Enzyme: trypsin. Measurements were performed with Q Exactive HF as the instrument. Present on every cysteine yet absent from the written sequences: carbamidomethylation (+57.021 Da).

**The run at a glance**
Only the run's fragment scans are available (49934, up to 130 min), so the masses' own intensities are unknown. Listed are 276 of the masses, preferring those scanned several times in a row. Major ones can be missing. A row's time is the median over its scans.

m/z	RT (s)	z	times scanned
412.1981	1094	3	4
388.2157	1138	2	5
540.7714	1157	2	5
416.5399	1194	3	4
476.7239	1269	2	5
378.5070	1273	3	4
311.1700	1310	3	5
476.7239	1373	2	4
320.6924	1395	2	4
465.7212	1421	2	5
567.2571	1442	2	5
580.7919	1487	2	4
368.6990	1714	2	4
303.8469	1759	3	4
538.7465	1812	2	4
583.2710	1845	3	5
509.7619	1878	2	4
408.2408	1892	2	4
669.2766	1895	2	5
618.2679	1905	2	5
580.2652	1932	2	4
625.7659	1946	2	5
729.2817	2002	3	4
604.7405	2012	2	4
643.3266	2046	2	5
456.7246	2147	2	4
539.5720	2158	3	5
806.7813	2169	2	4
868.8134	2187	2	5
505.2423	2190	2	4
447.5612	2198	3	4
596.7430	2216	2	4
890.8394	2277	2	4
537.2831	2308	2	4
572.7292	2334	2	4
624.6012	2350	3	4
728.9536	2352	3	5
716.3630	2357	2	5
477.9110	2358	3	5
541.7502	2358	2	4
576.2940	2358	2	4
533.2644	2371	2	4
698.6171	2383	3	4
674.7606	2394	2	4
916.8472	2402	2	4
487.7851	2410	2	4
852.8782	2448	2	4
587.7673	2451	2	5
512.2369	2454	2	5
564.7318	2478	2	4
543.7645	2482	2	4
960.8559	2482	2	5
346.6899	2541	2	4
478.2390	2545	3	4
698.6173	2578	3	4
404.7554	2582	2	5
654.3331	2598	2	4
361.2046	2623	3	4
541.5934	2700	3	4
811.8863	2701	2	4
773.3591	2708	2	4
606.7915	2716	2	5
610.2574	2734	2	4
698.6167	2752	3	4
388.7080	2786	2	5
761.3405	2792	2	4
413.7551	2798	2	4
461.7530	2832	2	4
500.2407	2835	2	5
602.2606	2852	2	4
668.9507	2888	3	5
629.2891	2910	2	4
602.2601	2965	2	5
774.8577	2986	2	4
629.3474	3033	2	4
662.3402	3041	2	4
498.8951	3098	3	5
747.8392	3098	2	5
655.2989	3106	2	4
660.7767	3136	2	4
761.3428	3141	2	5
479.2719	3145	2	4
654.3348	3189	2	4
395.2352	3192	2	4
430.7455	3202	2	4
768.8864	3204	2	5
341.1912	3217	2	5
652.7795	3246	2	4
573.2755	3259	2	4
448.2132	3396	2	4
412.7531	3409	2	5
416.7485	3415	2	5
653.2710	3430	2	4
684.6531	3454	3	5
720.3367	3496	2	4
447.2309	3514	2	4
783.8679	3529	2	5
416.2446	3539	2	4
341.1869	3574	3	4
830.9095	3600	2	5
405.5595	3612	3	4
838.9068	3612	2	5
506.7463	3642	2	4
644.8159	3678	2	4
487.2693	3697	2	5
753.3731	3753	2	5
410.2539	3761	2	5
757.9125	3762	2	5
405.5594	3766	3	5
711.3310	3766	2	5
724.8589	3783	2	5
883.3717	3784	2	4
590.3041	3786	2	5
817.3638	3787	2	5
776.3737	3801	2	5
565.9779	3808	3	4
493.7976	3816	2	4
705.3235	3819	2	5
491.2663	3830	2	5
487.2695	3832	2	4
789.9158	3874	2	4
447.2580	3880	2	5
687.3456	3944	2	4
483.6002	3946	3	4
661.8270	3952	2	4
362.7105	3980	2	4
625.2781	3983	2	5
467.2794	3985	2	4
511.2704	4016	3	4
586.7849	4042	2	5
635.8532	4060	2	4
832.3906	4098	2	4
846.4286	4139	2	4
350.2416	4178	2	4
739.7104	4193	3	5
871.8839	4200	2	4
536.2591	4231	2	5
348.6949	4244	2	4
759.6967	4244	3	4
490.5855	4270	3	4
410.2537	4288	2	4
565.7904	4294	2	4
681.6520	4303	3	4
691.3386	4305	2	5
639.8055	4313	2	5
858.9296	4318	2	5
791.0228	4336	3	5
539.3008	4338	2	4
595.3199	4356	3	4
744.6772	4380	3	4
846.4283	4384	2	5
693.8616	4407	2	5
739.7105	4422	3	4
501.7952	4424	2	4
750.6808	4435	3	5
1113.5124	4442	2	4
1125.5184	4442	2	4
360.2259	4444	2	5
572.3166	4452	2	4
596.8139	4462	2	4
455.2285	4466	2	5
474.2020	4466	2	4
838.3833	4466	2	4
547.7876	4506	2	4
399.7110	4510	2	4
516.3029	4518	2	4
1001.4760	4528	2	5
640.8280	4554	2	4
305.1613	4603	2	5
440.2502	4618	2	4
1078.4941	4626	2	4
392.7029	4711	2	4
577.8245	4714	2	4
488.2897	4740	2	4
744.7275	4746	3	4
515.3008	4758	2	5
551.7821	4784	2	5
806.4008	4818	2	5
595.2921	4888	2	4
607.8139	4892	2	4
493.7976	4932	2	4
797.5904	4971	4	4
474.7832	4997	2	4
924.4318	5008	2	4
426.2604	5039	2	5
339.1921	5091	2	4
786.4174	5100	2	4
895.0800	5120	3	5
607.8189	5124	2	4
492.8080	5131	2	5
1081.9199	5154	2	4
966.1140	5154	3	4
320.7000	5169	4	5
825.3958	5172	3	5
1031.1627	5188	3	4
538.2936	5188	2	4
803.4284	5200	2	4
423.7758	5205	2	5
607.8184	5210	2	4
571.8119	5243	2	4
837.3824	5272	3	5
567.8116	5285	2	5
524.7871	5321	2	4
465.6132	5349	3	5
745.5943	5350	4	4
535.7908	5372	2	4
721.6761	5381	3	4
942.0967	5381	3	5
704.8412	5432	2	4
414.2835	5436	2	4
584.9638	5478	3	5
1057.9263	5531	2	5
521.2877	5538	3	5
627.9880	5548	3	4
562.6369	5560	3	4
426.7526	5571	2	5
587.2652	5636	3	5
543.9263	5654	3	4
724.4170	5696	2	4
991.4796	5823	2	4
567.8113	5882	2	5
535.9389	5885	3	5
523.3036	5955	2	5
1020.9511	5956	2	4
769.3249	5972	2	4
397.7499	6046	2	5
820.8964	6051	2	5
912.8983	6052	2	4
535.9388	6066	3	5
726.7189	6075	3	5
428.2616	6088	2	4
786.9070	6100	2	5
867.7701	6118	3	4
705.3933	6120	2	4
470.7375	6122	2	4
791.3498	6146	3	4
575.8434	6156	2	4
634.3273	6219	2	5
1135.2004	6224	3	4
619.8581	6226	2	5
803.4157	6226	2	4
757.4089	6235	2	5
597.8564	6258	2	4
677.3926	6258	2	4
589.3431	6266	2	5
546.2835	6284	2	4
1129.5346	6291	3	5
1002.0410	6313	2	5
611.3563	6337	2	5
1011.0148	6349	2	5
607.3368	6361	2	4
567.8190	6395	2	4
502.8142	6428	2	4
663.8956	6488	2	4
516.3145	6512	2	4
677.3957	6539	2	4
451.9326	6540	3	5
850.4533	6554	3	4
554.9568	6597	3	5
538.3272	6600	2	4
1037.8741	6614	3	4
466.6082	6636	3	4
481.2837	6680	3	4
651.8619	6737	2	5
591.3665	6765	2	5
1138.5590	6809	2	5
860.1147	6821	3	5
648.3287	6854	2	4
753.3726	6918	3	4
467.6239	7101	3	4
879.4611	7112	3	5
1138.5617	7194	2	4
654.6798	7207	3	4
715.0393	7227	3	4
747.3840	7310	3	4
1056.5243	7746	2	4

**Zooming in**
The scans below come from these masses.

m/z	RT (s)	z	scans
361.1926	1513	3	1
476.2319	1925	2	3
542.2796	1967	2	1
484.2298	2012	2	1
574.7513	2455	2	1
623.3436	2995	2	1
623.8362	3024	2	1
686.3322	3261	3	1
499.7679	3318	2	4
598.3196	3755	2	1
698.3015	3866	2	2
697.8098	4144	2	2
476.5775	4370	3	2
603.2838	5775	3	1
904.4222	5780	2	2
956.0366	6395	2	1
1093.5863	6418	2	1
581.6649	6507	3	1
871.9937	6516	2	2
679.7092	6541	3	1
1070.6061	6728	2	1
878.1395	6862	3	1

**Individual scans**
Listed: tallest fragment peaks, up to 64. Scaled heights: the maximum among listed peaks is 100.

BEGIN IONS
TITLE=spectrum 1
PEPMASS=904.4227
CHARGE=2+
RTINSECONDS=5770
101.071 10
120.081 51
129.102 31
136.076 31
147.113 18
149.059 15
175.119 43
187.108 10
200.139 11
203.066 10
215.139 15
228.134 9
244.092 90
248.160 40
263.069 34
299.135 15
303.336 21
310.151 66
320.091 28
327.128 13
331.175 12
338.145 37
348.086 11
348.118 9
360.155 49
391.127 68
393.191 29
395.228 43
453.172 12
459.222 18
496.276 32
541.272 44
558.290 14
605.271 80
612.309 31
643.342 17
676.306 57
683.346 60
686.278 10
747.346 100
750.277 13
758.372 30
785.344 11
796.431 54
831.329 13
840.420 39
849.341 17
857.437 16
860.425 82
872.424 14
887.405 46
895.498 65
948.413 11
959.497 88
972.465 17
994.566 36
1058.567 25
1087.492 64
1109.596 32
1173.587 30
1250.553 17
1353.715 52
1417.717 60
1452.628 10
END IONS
ID: AGDM[Oxidation]PFDVVIAAPDAM[Oxidation]R [99%]
Assigned peaks:
101.071	a2
120.081	immonium F
175.119	y1
244.092	b3
263.069	int(DM[Oxidation])
320.091	int(GDM[Oxidation])
327.128	b4-CH4SO
360.155	int(PFD)
391.127	b4
393.191	y3
459.222	int(PFDV)
541.272	y5-CH4SO
558.290	int(PFDVV)
605.271	y5
612.309	y6-CH4SO
676.306	y6
683.346	y7-CH4SO
686.278	b7-CH4SO
747.346	y7
750.277	b7
785.344	b8-CH4SO
796.431	y8-CH4SO
831.329	b8-H2O
849.341	b8
860.425	y8
872.424	parent-CH4SO 2+
895.498	y9-CH4SO
948.413	b9
959.497	y9
994.566	y10-CH4SO
1058.567	y10
1109.596	y11-CH4SO
1173.587	y11
1353.715	y13-CH4SO
1417.717	y13

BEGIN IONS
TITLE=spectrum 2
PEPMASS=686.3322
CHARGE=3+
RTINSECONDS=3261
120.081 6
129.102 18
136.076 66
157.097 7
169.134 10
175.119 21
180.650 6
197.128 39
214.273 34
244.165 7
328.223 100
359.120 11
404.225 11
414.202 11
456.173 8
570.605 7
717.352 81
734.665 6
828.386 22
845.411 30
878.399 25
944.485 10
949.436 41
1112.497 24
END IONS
ID: RFSATGEEAYVQPTDTQR as its M+1 isotope [90%]
Assigned peaks:
120.081	immonium F
136.076	immonium Y
175.119	y1
404.225	y3
414.202	y7-H2O 2+
717.352	y6
828.386	y7-NH3
845.411	y7
878.399	b8
944.485	y8
949.436	b9
1112.497	b10

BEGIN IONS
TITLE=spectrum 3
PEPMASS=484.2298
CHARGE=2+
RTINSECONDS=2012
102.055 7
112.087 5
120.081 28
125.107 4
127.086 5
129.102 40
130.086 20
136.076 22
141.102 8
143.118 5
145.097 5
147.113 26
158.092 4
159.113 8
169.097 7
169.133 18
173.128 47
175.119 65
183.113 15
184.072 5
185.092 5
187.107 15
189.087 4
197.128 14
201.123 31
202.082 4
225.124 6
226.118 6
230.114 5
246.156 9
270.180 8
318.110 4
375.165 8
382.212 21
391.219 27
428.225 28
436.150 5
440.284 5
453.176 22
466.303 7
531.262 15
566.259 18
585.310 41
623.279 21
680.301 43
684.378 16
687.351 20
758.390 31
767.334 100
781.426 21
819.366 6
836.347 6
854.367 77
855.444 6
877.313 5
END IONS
ID: LSSGGIM[Dioxidation]DR [85%] or none of these [15%]
Assigned peaks:
112.087	immonium R-NH3
158.092	y1-NH3
173.128	a2
175.119	y1
183.113	b2-H2O
184.072	int(SGG-H2O)
201.123	b2
202.082	int(SGG)
375.165	y7-H2O 2+
436.150	y3-NH3
453.176	y3
566.259	y4
623.279	y5
680.301	y6
767.334	y7
836.347	y8-H2O
854.367	y8

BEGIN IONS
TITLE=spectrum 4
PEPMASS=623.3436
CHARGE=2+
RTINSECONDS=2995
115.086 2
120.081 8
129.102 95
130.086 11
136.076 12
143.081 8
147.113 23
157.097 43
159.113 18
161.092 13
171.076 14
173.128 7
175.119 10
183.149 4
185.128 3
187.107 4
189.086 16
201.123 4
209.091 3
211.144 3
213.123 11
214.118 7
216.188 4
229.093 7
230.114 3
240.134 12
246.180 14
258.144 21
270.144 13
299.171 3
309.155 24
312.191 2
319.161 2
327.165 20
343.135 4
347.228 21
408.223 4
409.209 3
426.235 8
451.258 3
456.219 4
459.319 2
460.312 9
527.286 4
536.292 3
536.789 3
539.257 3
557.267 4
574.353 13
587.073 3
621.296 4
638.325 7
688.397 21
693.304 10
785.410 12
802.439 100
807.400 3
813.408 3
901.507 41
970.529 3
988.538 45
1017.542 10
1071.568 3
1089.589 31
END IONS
ID: GVTSVNNNLTVK [99%]
Assigned peaks:
129.102	a2
130.086	y1-NH3
147.113	y1
157.097	b2
159.113	int(SV-CO)
161.092	int(TS-CO)
171.076	int(TS-H2O)
173.128	int(VT-CO)
187.107	int(SV)
189.086	int(TS)
201.123	int(VT)
214.118	int(VN)
229.093	int(NN)
240.134	b3-H2O
246.180	y2
258.144	b3
327.165	b4-H2O
343.135	int(NNN)
347.228	y3
426.235	b5-H2O
451.258	y8 2+
456.219	int(NNNL)
460.312	y4
536.292	y10-H2O 2+
536.789	y10-NH3 2+
574.353	y5
688.397	y6
785.410	y7-NH3
802.439	y7
901.507	y8
970.529	y9-H2O
988.538	y9
1071.568	y10-H2O
1089.589	y10

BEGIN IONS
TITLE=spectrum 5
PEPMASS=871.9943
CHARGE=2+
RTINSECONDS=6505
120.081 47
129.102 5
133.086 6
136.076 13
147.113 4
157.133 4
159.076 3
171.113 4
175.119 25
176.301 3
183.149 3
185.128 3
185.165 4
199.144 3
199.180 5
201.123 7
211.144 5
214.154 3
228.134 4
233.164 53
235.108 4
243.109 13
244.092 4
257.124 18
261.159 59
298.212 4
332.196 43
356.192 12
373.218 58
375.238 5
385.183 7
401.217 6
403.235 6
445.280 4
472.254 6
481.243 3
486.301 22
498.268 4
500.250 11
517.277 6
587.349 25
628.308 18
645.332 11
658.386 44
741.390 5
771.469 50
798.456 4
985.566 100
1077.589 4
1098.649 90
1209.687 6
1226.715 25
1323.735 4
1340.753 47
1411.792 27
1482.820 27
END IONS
ID: FLAANQIDVLATLPTR [99%]
Assigned peaks:
120.081	immonium F
157.133	int(LA-CO)
175.119	y1
183.149	int(LP-CO)
185.128	int(LA)
211.144	int(LP)
233.164	a2
243.109	int(NQ)
257.124	int(AAN)
261.159	b2
332.196	b3
356.192	y3-NH3
373.218	y3
375.238	a4
385.183	int(AANQ)
403.235	b4
486.301	y4
500.250	b5-NH3
517.277	b5
587.349	y5
628.308	b6-NH3
645.332	b6
658.386	y6
741.390	b7-NH3
771.469	y7
798.456	y15 2+
985.566	y9
1098.649	y10
1209.687	y11-NH3
1226.715	y11
1323.735	y12-NH3
1340.753	y12
1411.792	y13
1482.820	y14

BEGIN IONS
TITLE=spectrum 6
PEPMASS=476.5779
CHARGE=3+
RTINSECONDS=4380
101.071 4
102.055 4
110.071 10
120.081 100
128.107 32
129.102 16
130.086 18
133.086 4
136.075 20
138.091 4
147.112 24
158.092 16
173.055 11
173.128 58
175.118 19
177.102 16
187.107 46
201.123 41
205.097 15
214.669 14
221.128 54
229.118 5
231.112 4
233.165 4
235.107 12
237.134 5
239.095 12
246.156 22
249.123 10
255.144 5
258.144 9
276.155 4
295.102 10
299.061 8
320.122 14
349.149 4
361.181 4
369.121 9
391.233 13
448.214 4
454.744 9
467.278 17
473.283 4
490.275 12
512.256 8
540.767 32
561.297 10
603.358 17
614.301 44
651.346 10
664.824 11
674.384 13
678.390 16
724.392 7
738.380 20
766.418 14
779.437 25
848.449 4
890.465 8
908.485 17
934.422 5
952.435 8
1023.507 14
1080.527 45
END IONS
ID: VTFGN[Deamidated]ETFRVEK [99%]
Assigned peaks:
102.055	immonium E
120.081	immonium F
129.102	y1-H2O
130.086	y1-NH3
147.112	y1
173.055	int(GN[Deamidated])
173.128	a2
177.102	int(FG-CO)
201.123	b2
205.097	int(FG)
221.128	int(TF-CO)
229.118	int(VE)
231.112	int(TF-H2O)
249.123	int(TF)
258.144	y2-H2O
276.155	y2
320.122	int(FGN[Deamidated])
454.744	y7 2+
512.256	y8 2+
540.767	y9 2+
614.301	y10 2+
664.824	y11 2+
678.390	y5
779.437	y6
890.465	y7-H2O
908.485	y7
1023.507	y8
1080.527	y9

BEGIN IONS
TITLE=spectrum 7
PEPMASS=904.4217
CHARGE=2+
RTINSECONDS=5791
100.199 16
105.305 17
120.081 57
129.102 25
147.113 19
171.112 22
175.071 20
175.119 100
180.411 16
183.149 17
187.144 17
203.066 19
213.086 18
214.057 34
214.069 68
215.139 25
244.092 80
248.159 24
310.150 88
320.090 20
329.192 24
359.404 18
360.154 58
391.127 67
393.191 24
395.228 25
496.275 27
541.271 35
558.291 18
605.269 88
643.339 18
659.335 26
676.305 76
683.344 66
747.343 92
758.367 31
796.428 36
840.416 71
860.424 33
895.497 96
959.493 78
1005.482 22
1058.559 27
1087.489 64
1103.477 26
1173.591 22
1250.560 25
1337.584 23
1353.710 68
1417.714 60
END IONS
Same precursor as scan 1 and at about the same time. Recurring here: scan 1's y5, y6, y7, y8, y9, y10, y11 and y13.
ID: AGDM[Oxidation]PFDVVIAAPDAM[Oxidation]R [99%]
Assigned peaks:
120.081	immonium F
175.119	y1
244.092	b3
320.090	int(GDM[Oxidation])
329.192	y3-CH4SO
360.154	int(PFD)
391.127	b4
393.191	y3
541.271	y5-CH4SO
558.291	int(PFDVV)
605.269	y5
676.305	y6
683.344	y7-CH4SO
747.343	y7
796.428	y8-CH4SO
860.424	y8
895.497	y9-CH4SO
959.493	y9
1058.559	y10
1173.591	y11
1353.710	y13-CH4SO
1417.714	y13

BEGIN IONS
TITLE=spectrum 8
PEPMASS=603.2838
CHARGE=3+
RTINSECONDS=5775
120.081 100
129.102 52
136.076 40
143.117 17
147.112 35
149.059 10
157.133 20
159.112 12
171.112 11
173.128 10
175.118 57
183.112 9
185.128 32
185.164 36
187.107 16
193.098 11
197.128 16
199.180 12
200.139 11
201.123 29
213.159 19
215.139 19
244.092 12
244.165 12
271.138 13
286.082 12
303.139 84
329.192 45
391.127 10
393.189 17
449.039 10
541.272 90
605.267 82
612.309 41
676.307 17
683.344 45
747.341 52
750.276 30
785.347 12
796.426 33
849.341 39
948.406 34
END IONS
The same neutral mass as scan 7, at another charge and at about the same time. Recurring here: scan 7's b3, b4, y1, y3, y5, y6 and y7.
ID: AGDM[Oxidation]PFDVVIAAPDAM[Oxidation]R [99%]
Assigned peaks:
120.081	immonium F
157.133	int(IA-CO)
175.118	y1
185.128	int(IA)
185.164	int(VI-CO)
213.159	int(VI)
244.092	b3
271.138	y5-CH4SO 2+
303.139	y5 2+
329.192	y3-CH4SO
391.127	b4
393.189	y3
541.272	y5-CH4SO
605.267	y5
612.309	y6-CH4SO
676.307	y6
683.344	y7-CH4SO
747.341	y7
750.276	b7
785.347	b8-CH4SO
796.426	y8-CH4SO
849.341	b8
948.406	b9

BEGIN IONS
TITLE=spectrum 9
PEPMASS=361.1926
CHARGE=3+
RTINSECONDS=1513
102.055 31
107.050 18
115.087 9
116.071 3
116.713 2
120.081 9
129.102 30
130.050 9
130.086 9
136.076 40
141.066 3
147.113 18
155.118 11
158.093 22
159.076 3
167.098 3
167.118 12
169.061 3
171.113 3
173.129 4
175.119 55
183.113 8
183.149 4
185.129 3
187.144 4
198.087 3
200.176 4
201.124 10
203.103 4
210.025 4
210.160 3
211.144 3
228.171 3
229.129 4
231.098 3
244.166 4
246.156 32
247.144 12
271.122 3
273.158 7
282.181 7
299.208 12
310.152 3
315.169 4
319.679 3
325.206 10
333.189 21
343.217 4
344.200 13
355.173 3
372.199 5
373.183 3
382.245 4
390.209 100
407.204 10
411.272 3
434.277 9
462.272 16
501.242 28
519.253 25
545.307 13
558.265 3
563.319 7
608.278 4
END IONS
ID: KVAYTEGSAR [99%]
Assigned peaks:
102.055	immonium E
136.076	immonium Y
141.066	int(SA-H2O)
158.093	y1-NH3
159.076	int(SA)
167.098	y3 2+
171.113	int(VA)
175.119	y1
200.176	a2
203.103	int(TE-CO)
210.160	b2-H2O
211.144	b2-NH3
228.171	b2
229.129	y2-NH3
231.098	int(TE)
246.156	y2
273.158	b5-H2O 2+
282.181	b3-NH3
299.208	b3
333.189	y3
372.199	y4-H2O
373.183	y4-NH3
390.209	y4
434.277	a4
462.272	b4
501.242	y5-H2O
519.253	y5
545.307	b5-H2O
563.319	b5

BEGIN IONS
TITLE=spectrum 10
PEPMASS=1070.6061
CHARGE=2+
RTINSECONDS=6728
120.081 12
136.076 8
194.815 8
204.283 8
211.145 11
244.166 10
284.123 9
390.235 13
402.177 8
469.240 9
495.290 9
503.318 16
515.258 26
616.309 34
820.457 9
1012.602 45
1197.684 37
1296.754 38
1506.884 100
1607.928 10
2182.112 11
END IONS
ID: IGGTGFTPIVNAPEVAILGVSK [90%]
Assigned peaks:
120.081	immonium F
211.145	int(PI)
390.235	y4
495.290	int(PIVNA)
503.318	y5
515.258	b6-H2O
616.309	b7-H2O
1012.602	y10
1197.684	y12
1296.754	y13
1506.884	y15
1607.928	y16

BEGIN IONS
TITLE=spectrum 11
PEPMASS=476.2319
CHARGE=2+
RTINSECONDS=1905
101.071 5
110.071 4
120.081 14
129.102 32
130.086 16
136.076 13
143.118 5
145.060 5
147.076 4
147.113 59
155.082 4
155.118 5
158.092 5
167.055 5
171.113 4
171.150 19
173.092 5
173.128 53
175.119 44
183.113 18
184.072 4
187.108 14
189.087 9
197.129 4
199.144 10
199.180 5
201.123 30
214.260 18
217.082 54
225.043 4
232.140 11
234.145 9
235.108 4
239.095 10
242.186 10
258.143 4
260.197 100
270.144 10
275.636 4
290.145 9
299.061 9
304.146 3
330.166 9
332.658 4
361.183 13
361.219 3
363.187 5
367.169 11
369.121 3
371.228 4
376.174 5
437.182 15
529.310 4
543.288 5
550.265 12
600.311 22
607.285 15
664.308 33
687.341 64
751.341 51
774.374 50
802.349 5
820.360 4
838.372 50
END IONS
Relative to scan 3, the neutral mass is about 16.00 Da lighter. Recurring here: scan 3's b2 and y1. Moved by the same mass: scan 3's y3 to 437.182, y4 to 550.265, y5 to 607.285, y6 to 664.308, y7 to 751.341.
ID: LSSGGIM[Oxidation]DR [99%]
Assigned peaks:
158.092	y1-NH3
173.128	a2
175.119	y1
183.113	b2-H2O
201.123	b2
270.144	b3-H2O
275.636	y4 2+
290.145	y2
304.146	y5 2+
332.658	y6 2+
367.169	y7-H2O 2+
376.174	y7 2+
437.182	y3
543.288	y5-CH4SO
550.265	y4
600.311	y6-CH4SO
607.285	y5
664.308	y6
687.341	y7-CH4SO
751.341	y7
774.374	y8-CH4SO
820.360	y8-H2O
838.372	y8

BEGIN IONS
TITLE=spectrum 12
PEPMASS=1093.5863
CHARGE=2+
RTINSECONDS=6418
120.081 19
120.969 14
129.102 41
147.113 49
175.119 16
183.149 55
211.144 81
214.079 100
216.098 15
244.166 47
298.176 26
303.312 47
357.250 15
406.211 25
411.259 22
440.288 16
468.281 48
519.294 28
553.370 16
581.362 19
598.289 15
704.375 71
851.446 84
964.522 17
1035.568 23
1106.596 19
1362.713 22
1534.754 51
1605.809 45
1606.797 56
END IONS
ID: IPISGIAGDQQAALFGQLCVK [99%]
Assigned peaks:
120.081	immonium F
129.102	y1-H2O
147.113	y1
183.149	a2
211.144	b2
298.176	int(PIS)
406.211	y3
411.259	b4
440.288	a5
468.281	b5
519.294	y4
553.370	a6
581.362	b6
704.375	y6
851.446	y7
964.522	y8
1035.568	y9
1106.596	y10
1362.713	y12
1534.754	y14
1605.809	y15

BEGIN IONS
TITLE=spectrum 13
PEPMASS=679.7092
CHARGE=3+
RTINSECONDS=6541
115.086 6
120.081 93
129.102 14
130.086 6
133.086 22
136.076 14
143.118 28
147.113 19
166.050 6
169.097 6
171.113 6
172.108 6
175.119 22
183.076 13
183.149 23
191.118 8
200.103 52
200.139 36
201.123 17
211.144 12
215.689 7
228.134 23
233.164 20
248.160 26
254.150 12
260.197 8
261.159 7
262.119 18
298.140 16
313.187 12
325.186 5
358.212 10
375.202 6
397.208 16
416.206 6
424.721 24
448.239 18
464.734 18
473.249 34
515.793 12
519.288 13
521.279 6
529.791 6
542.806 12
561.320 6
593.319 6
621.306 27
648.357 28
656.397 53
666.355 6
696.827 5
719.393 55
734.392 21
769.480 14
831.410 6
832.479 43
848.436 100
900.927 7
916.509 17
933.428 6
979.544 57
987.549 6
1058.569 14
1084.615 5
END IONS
ID: NIGQHALNPLFIASLAETK [99%]
Assigned peaks:
120.081	immonium F
129.102	y1-H2O
130.086	y1-NH3
143.118	int(IG-CO)
147.113	y1
171.113	int(IG)
183.149	int(PL-CO)
200.139	a2
201.123	int(SL)
211.144	int(PL)
228.134	b2
233.164	int(LF-CO)
248.160	y2
261.159	int(LF)
325.186	int(LNP)
358.212	int(PLF)
416.206	b8-NH3 2+
424.721	b8 2+
448.239	y4
464.734	b9-NH3 2+
473.249	b9 2+
521.279	b10-NH3 2+
529.791	b10 2+
561.320	y5
593.319	a6
621.306	b6
648.357	y6
719.393	y7
734.392	b7
831.410	b8-NH3
832.479	y8
848.436	b8
979.544	y9
1058.569	b10

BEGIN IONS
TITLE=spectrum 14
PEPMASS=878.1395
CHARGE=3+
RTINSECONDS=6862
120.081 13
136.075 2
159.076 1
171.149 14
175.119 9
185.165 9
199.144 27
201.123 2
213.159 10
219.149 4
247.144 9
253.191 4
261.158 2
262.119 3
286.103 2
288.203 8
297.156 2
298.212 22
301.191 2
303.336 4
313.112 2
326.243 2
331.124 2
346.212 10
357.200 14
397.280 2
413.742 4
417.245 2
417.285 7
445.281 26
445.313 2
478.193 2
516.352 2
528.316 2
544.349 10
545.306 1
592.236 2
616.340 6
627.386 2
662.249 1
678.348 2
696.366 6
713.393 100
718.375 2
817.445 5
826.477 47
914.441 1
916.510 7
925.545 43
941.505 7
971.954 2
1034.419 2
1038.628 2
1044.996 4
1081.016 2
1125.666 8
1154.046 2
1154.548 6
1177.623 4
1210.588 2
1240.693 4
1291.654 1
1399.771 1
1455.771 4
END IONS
ID: VVVFVTDGVNFGGTDSLVLPAQELR [99%]
Assigned peaks:
120.081	immonium F
159.076	int(GT)
171.149	a2
175.119	y1
185.165	int(LV-CO)
199.144	b2
201.123	int(VT)
213.159	int(LV)
219.149	int(VF-CO)
247.144	int(VF)
262.119	int(NF)
288.203	y2
297.156	int(PAQ)
298.212	b3
326.243	int(LVL)
331.124	int(GGTD)
346.212	int(VVF)
357.200	y6 2+
413.742	y7 2+
417.245	y3
417.285	a4
445.281	b4
516.352	a5
544.349	b5
545.306	y4
616.340	y5
627.386	b6-H2O
696.366	y6-NH3
713.393	y6
817.445	b8
826.477	y7
916.510	b9
925.545	y8
1038.628	y9
1125.666	y10
1177.623	b11
1240.693	y11
1291.654	b13
1455.771	y14

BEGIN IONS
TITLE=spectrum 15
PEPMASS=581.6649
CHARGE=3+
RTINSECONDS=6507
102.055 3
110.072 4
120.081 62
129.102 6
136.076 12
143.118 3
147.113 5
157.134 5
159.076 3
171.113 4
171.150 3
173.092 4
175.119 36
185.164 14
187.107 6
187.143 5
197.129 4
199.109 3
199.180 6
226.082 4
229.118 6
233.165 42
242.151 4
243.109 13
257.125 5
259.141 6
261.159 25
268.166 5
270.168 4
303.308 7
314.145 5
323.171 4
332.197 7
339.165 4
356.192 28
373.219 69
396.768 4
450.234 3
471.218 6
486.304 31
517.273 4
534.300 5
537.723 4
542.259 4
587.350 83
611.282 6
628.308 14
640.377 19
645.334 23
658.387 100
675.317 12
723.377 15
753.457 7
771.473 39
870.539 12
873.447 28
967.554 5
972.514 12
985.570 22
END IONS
The same neutral mass as scan 5, in a different charge state and at about the same time. The peaks in common include scan 5's b6, y1, y3, y4, y5, y6, y7 and y9.
ID: FLAANQIDVLATLPTR [99%]
Assigned peaks:
120.081	immonium F
171.113	int(PT-CO)
173.092	int(AT)
175.119	y1
199.109	int(PT)
229.118	int(ID)
233.165	a2
242.151	int(QI)
243.109	int(NQ)
257.125	int(AAN)
259.141	y2-NH3
261.159	b2
314.145	int(ANQ)
332.197	b3
356.192	y3-NH3
373.219	y3
471.218	int(NQID)
486.304	y4
517.273	b5
587.350	y5
628.308	b6-NH3
640.377	y6-H2O
645.334	b6
658.387	y6
753.457	y7-H2O
771.473	y7
870.539	y8
873.447	b8
967.554	y9-H2O
972.514	b9
985.570	y9

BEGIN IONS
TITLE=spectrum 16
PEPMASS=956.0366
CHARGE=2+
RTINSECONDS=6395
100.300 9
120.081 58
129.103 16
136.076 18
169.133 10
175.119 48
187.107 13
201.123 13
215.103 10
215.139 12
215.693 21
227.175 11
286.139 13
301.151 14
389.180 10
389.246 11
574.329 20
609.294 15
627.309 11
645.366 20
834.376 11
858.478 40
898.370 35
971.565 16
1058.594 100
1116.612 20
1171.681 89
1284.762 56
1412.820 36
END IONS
ID: LGVNDGALLSLNVAGQTLR [99%]
Assigned peaks:
175.119	y1
201.123	int(LS)
215.139	int(TL)
227.175	int(LL)
389.246	y3
574.329	y5
609.294	b7-H2O
627.309	b7
645.366	y6
858.478	y8
971.565	y9
1058.594	y10
1171.681	y11
1284.762	y12
1412.820	y14

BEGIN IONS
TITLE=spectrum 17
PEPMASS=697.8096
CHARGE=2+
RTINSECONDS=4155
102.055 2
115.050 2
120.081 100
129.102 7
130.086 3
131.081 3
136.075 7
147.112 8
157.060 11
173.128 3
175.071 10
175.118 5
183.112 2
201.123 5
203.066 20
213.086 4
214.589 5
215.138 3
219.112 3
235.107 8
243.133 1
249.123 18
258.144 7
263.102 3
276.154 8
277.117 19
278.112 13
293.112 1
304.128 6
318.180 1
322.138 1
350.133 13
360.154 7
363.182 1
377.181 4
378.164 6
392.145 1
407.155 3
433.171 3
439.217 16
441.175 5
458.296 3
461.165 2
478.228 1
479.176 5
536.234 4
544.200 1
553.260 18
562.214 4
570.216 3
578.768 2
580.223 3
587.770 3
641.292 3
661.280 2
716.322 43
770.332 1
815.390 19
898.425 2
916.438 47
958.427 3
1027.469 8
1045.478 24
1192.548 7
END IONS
ID: SDFETVYNYEK [99%]
Assigned peaks:
102.055	immonium E
120.081	immonium F
129.102	y1-H2O
130.086	y1-NH3
136.075	immonium Y
147.112	y1
173.128	int(TV-CO)
175.071	a2
183.112	int(TV-H2O)
201.123	int(TV)
203.066	b2
235.107	int(DF-CO)
249.123	int(FE-CO)
258.144	y2-H2O
263.102	int(DF)
276.154	y2
277.117	int(FE)
278.112	int(YN)
293.112	int(YE)
322.138	a3
350.133	b3
360.154	int(FET-H2O)
377.181	int(VYN)
378.164	int(FET)
392.145	int(DFE)
407.155	int(NYE)
439.217	y3
441.175	int(YNY)
461.165	b4-H2O
478.228	int(TVYN)
479.176	b4
536.234	y4-NH3
553.260	y4
562.214	b5-H2O
570.216	int(YNYE)
580.223	b5
587.770	y9-H2O 2+
661.280	b6-H2O
716.322	y5
815.390	y6
898.425	y7-H2O
916.438	y7
1027.469	y8-H2O
1045.478	y8
1192.548	y9

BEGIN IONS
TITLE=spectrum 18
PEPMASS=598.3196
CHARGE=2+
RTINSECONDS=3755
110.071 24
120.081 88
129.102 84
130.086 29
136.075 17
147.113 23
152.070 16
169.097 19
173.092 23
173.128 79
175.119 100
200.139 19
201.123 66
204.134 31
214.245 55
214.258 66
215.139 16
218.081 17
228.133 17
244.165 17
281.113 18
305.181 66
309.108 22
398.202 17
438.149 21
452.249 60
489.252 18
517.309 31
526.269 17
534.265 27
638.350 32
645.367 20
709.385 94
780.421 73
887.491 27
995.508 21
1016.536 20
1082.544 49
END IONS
ID: LSNTAASVFTGK [99%]
Assigned peaks:
120.081	immonium F
129.102	y1-H2O
130.086	y1-NH3
147.113	y1
173.092	int(TA)
173.128	a2
201.123	b2
204.134	y2
305.181	y3
398.202	b4-H2O
452.249	y4
489.252	y10-H2O 2+
638.350	y6
709.385	y7
780.421	y8
995.508	y10
1082.544	y11

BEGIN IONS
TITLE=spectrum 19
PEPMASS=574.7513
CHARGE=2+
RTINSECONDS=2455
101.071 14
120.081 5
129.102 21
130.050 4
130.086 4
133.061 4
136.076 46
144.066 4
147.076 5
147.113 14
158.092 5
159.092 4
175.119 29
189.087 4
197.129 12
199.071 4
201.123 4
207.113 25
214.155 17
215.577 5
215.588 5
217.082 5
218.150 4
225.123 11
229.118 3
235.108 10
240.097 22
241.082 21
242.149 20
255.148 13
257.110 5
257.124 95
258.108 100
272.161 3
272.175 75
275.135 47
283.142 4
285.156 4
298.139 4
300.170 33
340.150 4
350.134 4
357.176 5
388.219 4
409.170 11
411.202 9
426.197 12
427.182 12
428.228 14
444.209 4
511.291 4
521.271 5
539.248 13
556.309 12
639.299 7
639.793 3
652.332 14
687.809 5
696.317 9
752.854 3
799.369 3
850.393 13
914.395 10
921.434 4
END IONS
ID: YADM[Oxidation]LAM[Dioxidation]SAK [75%] or none of these [25%]
Assigned peaks:
129.102	y1-H2O
130.086	y1-NH3
136.076	immonium Y
147.113	y1
201.123	y2-NH3
207.113	a2
218.150	y2
235.108	b2
350.134	b3
539.248	y5
652.332	y6
799.369	y7
850.393	y8-CH4SO
914.395	y8
921.434	y9-CH4SO

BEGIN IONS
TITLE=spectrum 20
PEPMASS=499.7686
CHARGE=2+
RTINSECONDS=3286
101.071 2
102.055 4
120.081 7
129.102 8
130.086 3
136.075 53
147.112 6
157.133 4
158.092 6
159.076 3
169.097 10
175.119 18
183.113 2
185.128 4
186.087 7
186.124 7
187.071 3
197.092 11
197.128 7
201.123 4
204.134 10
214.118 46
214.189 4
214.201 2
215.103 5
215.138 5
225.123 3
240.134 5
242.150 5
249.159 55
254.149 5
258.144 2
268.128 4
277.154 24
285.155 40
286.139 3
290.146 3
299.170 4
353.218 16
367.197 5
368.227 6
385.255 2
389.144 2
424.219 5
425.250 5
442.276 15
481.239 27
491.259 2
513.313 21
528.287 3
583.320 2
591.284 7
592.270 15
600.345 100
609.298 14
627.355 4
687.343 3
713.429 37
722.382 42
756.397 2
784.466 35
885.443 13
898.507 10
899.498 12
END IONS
ID: LYLQGGYGK [99%]
Assigned peaks:
101.071	immonium Q
129.102	y1-H2O
130.086	y1-NH3
136.075	immonium Y
147.112	y1
186.124	y2-H2O
204.134	y2
249.159	a2
277.154	b2
299.170	int(LQG)
367.197	y3
424.219	y4
481.239	y5
491.259	parent-NH3 2+
592.270	y6-NH3
609.298	y6
722.382	y7
885.443	y8
Probably co-isolated: VNAISAGPIR/2 at m/z 499.29, with y1 175.119, b2 214.118, b3 285.155, y3 385.255, y4 442.276, y5 513.313, y6 600.345, y7 713.429, y8 784.466, y9 898.507

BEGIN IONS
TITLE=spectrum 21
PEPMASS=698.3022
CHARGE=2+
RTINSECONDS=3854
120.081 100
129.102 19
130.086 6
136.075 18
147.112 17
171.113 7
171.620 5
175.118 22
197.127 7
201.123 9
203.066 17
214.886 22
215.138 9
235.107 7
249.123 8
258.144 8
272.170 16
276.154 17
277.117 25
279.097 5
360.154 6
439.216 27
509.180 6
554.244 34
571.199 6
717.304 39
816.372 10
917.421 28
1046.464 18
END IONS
Against scan 17, this peptide measures about 0.99 Da heavier. The peaks in common include scan 17's b2, y1, y2 and y3. Moved by the same mass: scan 17's y4 to 554.244, y5 to 717.304, y6 to 816.372, y7 to 917.421, y8 to 1046.464.
ID: SDFETVYN[Deamidated]YEK [99%]
Assigned peaks:
120.081	immonium F
129.102	y1-H2O
130.086	y1-NH3
136.075	immonium Y
147.112	y1
201.123	int(TV)
203.066	b2
249.123	int(FE-CO)
258.144	y2-H2O
276.154	y2
277.117	int(FE)
279.097	int(YN[Deamidated])
439.216	y3
554.244	y4
571.199	int(YN[Deamidated]YE)
717.304	y5
816.372	y6
917.421	y7
1046.464	y8

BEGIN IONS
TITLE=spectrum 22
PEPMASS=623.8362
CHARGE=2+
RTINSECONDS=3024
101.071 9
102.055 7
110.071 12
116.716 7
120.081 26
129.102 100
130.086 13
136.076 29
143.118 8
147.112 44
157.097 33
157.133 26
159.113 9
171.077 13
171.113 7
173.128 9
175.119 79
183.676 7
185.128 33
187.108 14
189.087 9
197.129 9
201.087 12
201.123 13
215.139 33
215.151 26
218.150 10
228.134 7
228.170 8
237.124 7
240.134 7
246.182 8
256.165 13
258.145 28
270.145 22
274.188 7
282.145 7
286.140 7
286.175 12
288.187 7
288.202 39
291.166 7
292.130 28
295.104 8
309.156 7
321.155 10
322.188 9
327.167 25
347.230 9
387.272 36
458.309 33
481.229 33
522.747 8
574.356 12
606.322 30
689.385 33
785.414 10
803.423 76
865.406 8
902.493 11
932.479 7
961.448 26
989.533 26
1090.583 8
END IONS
Against scan 4, the neutral mass is about 0.99 Da heavier. Recurring here: scan 4's b2, b3, y1, y2, y3 and y5. Shifted by that mass: that scan's y6 to 689.385, y7 to 803.423, y8 to 902.493, y9 to 989.533, y10 to 1090.583.
ID: GVTSVNN[Deamidated]NLTVK [90%]
Assigned peaks:
129.102	a2
130.086	y1-NH3
147.112	y1
157.097	b2
228.170	y2-H2O
240.134	b3-H2O
246.182	y2
258.145	b3
327.167	b4-H2O
347.230	y3
574.356	y5
689.385	y6
785.414	y7-H2O
803.423	y7
902.493	y8
989.533	y9
1090.583	y10

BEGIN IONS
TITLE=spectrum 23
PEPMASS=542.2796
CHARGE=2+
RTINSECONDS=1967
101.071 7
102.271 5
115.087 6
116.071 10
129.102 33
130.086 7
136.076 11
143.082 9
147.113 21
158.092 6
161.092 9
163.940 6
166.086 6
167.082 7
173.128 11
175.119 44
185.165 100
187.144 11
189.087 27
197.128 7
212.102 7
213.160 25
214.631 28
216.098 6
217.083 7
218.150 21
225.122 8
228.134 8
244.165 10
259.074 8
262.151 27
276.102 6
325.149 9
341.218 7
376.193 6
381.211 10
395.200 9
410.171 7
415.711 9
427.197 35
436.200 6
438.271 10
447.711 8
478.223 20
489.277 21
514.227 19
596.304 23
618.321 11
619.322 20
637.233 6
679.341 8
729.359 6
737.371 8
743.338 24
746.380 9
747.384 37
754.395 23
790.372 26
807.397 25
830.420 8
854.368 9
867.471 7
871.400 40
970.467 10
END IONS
ID: LVQM[Oxidation]SQYAK [99%]
Assigned peaks:
101.071	immonium Q
129.102	y1-H2O
130.086	y1-NH3
136.076	immonium Y
147.113	y1
185.165	a2
213.160	b2
218.150	y2
341.218	b3
381.211	y3
427.197	y7-H2O 2+
436.200	y7 2+
596.304	y5
679.341	y6-CH4SO
743.338	y6
807.397	y7-CH4SO
854.368	y7-NH3
871.400	y7
970.467	y8
Probably co-isolated: STM[Oxidation]QELNSR/2 at m/z 541.25, with y1 175.119, b2 189.087, y2 262.151, y3 376.193, y4 489.277, y5 618.321, y6 746.380

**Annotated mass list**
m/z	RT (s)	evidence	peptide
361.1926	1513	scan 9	KVAYTEGSAR
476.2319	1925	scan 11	LSSGGIM[Oxidation]DR
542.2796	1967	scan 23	LVQM[Oxidation]SQYAK
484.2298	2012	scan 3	LSSGGIM[Dioxidation]DR
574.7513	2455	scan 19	YADM[Oxidation]LAM[Dioxidation]SAK (uncertain)
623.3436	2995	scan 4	GVTSVNNNLTVK
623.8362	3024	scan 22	GVTSVNN[Deamidated]NLTVK
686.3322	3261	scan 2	RFSATGEEAYVQPTDTQR as its M+1 isotope
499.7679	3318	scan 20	LYLQGGYGK
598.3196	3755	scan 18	LSNTAASVFTGK
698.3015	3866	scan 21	SDFETVYN[Deamidated]YEK
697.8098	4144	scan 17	SDFETVYNYEK
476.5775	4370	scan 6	VTFGN[Deamidated]ETFRVEK
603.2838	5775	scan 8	AGDM[Oxidation]PFDVVIAAPDAM[Oxidation]R
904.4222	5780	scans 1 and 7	AGDM[Oxidation]PFDVVIAAPDAM[Oxidation]R
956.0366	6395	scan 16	LGVNDGALLSLNVAGQTLR
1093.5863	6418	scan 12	IPISGIAGDQQAALFGQLCVK
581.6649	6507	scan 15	FLAANQIDVLATLPTR
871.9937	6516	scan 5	FLAANQIDVLATLPTR
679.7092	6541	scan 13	NIGQHALNPLFIASLAETK
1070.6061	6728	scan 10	IGGTGFTPIVNAPEVAILGVSK
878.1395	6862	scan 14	VVVFVTDGVNFGGTDSLVLPAQELR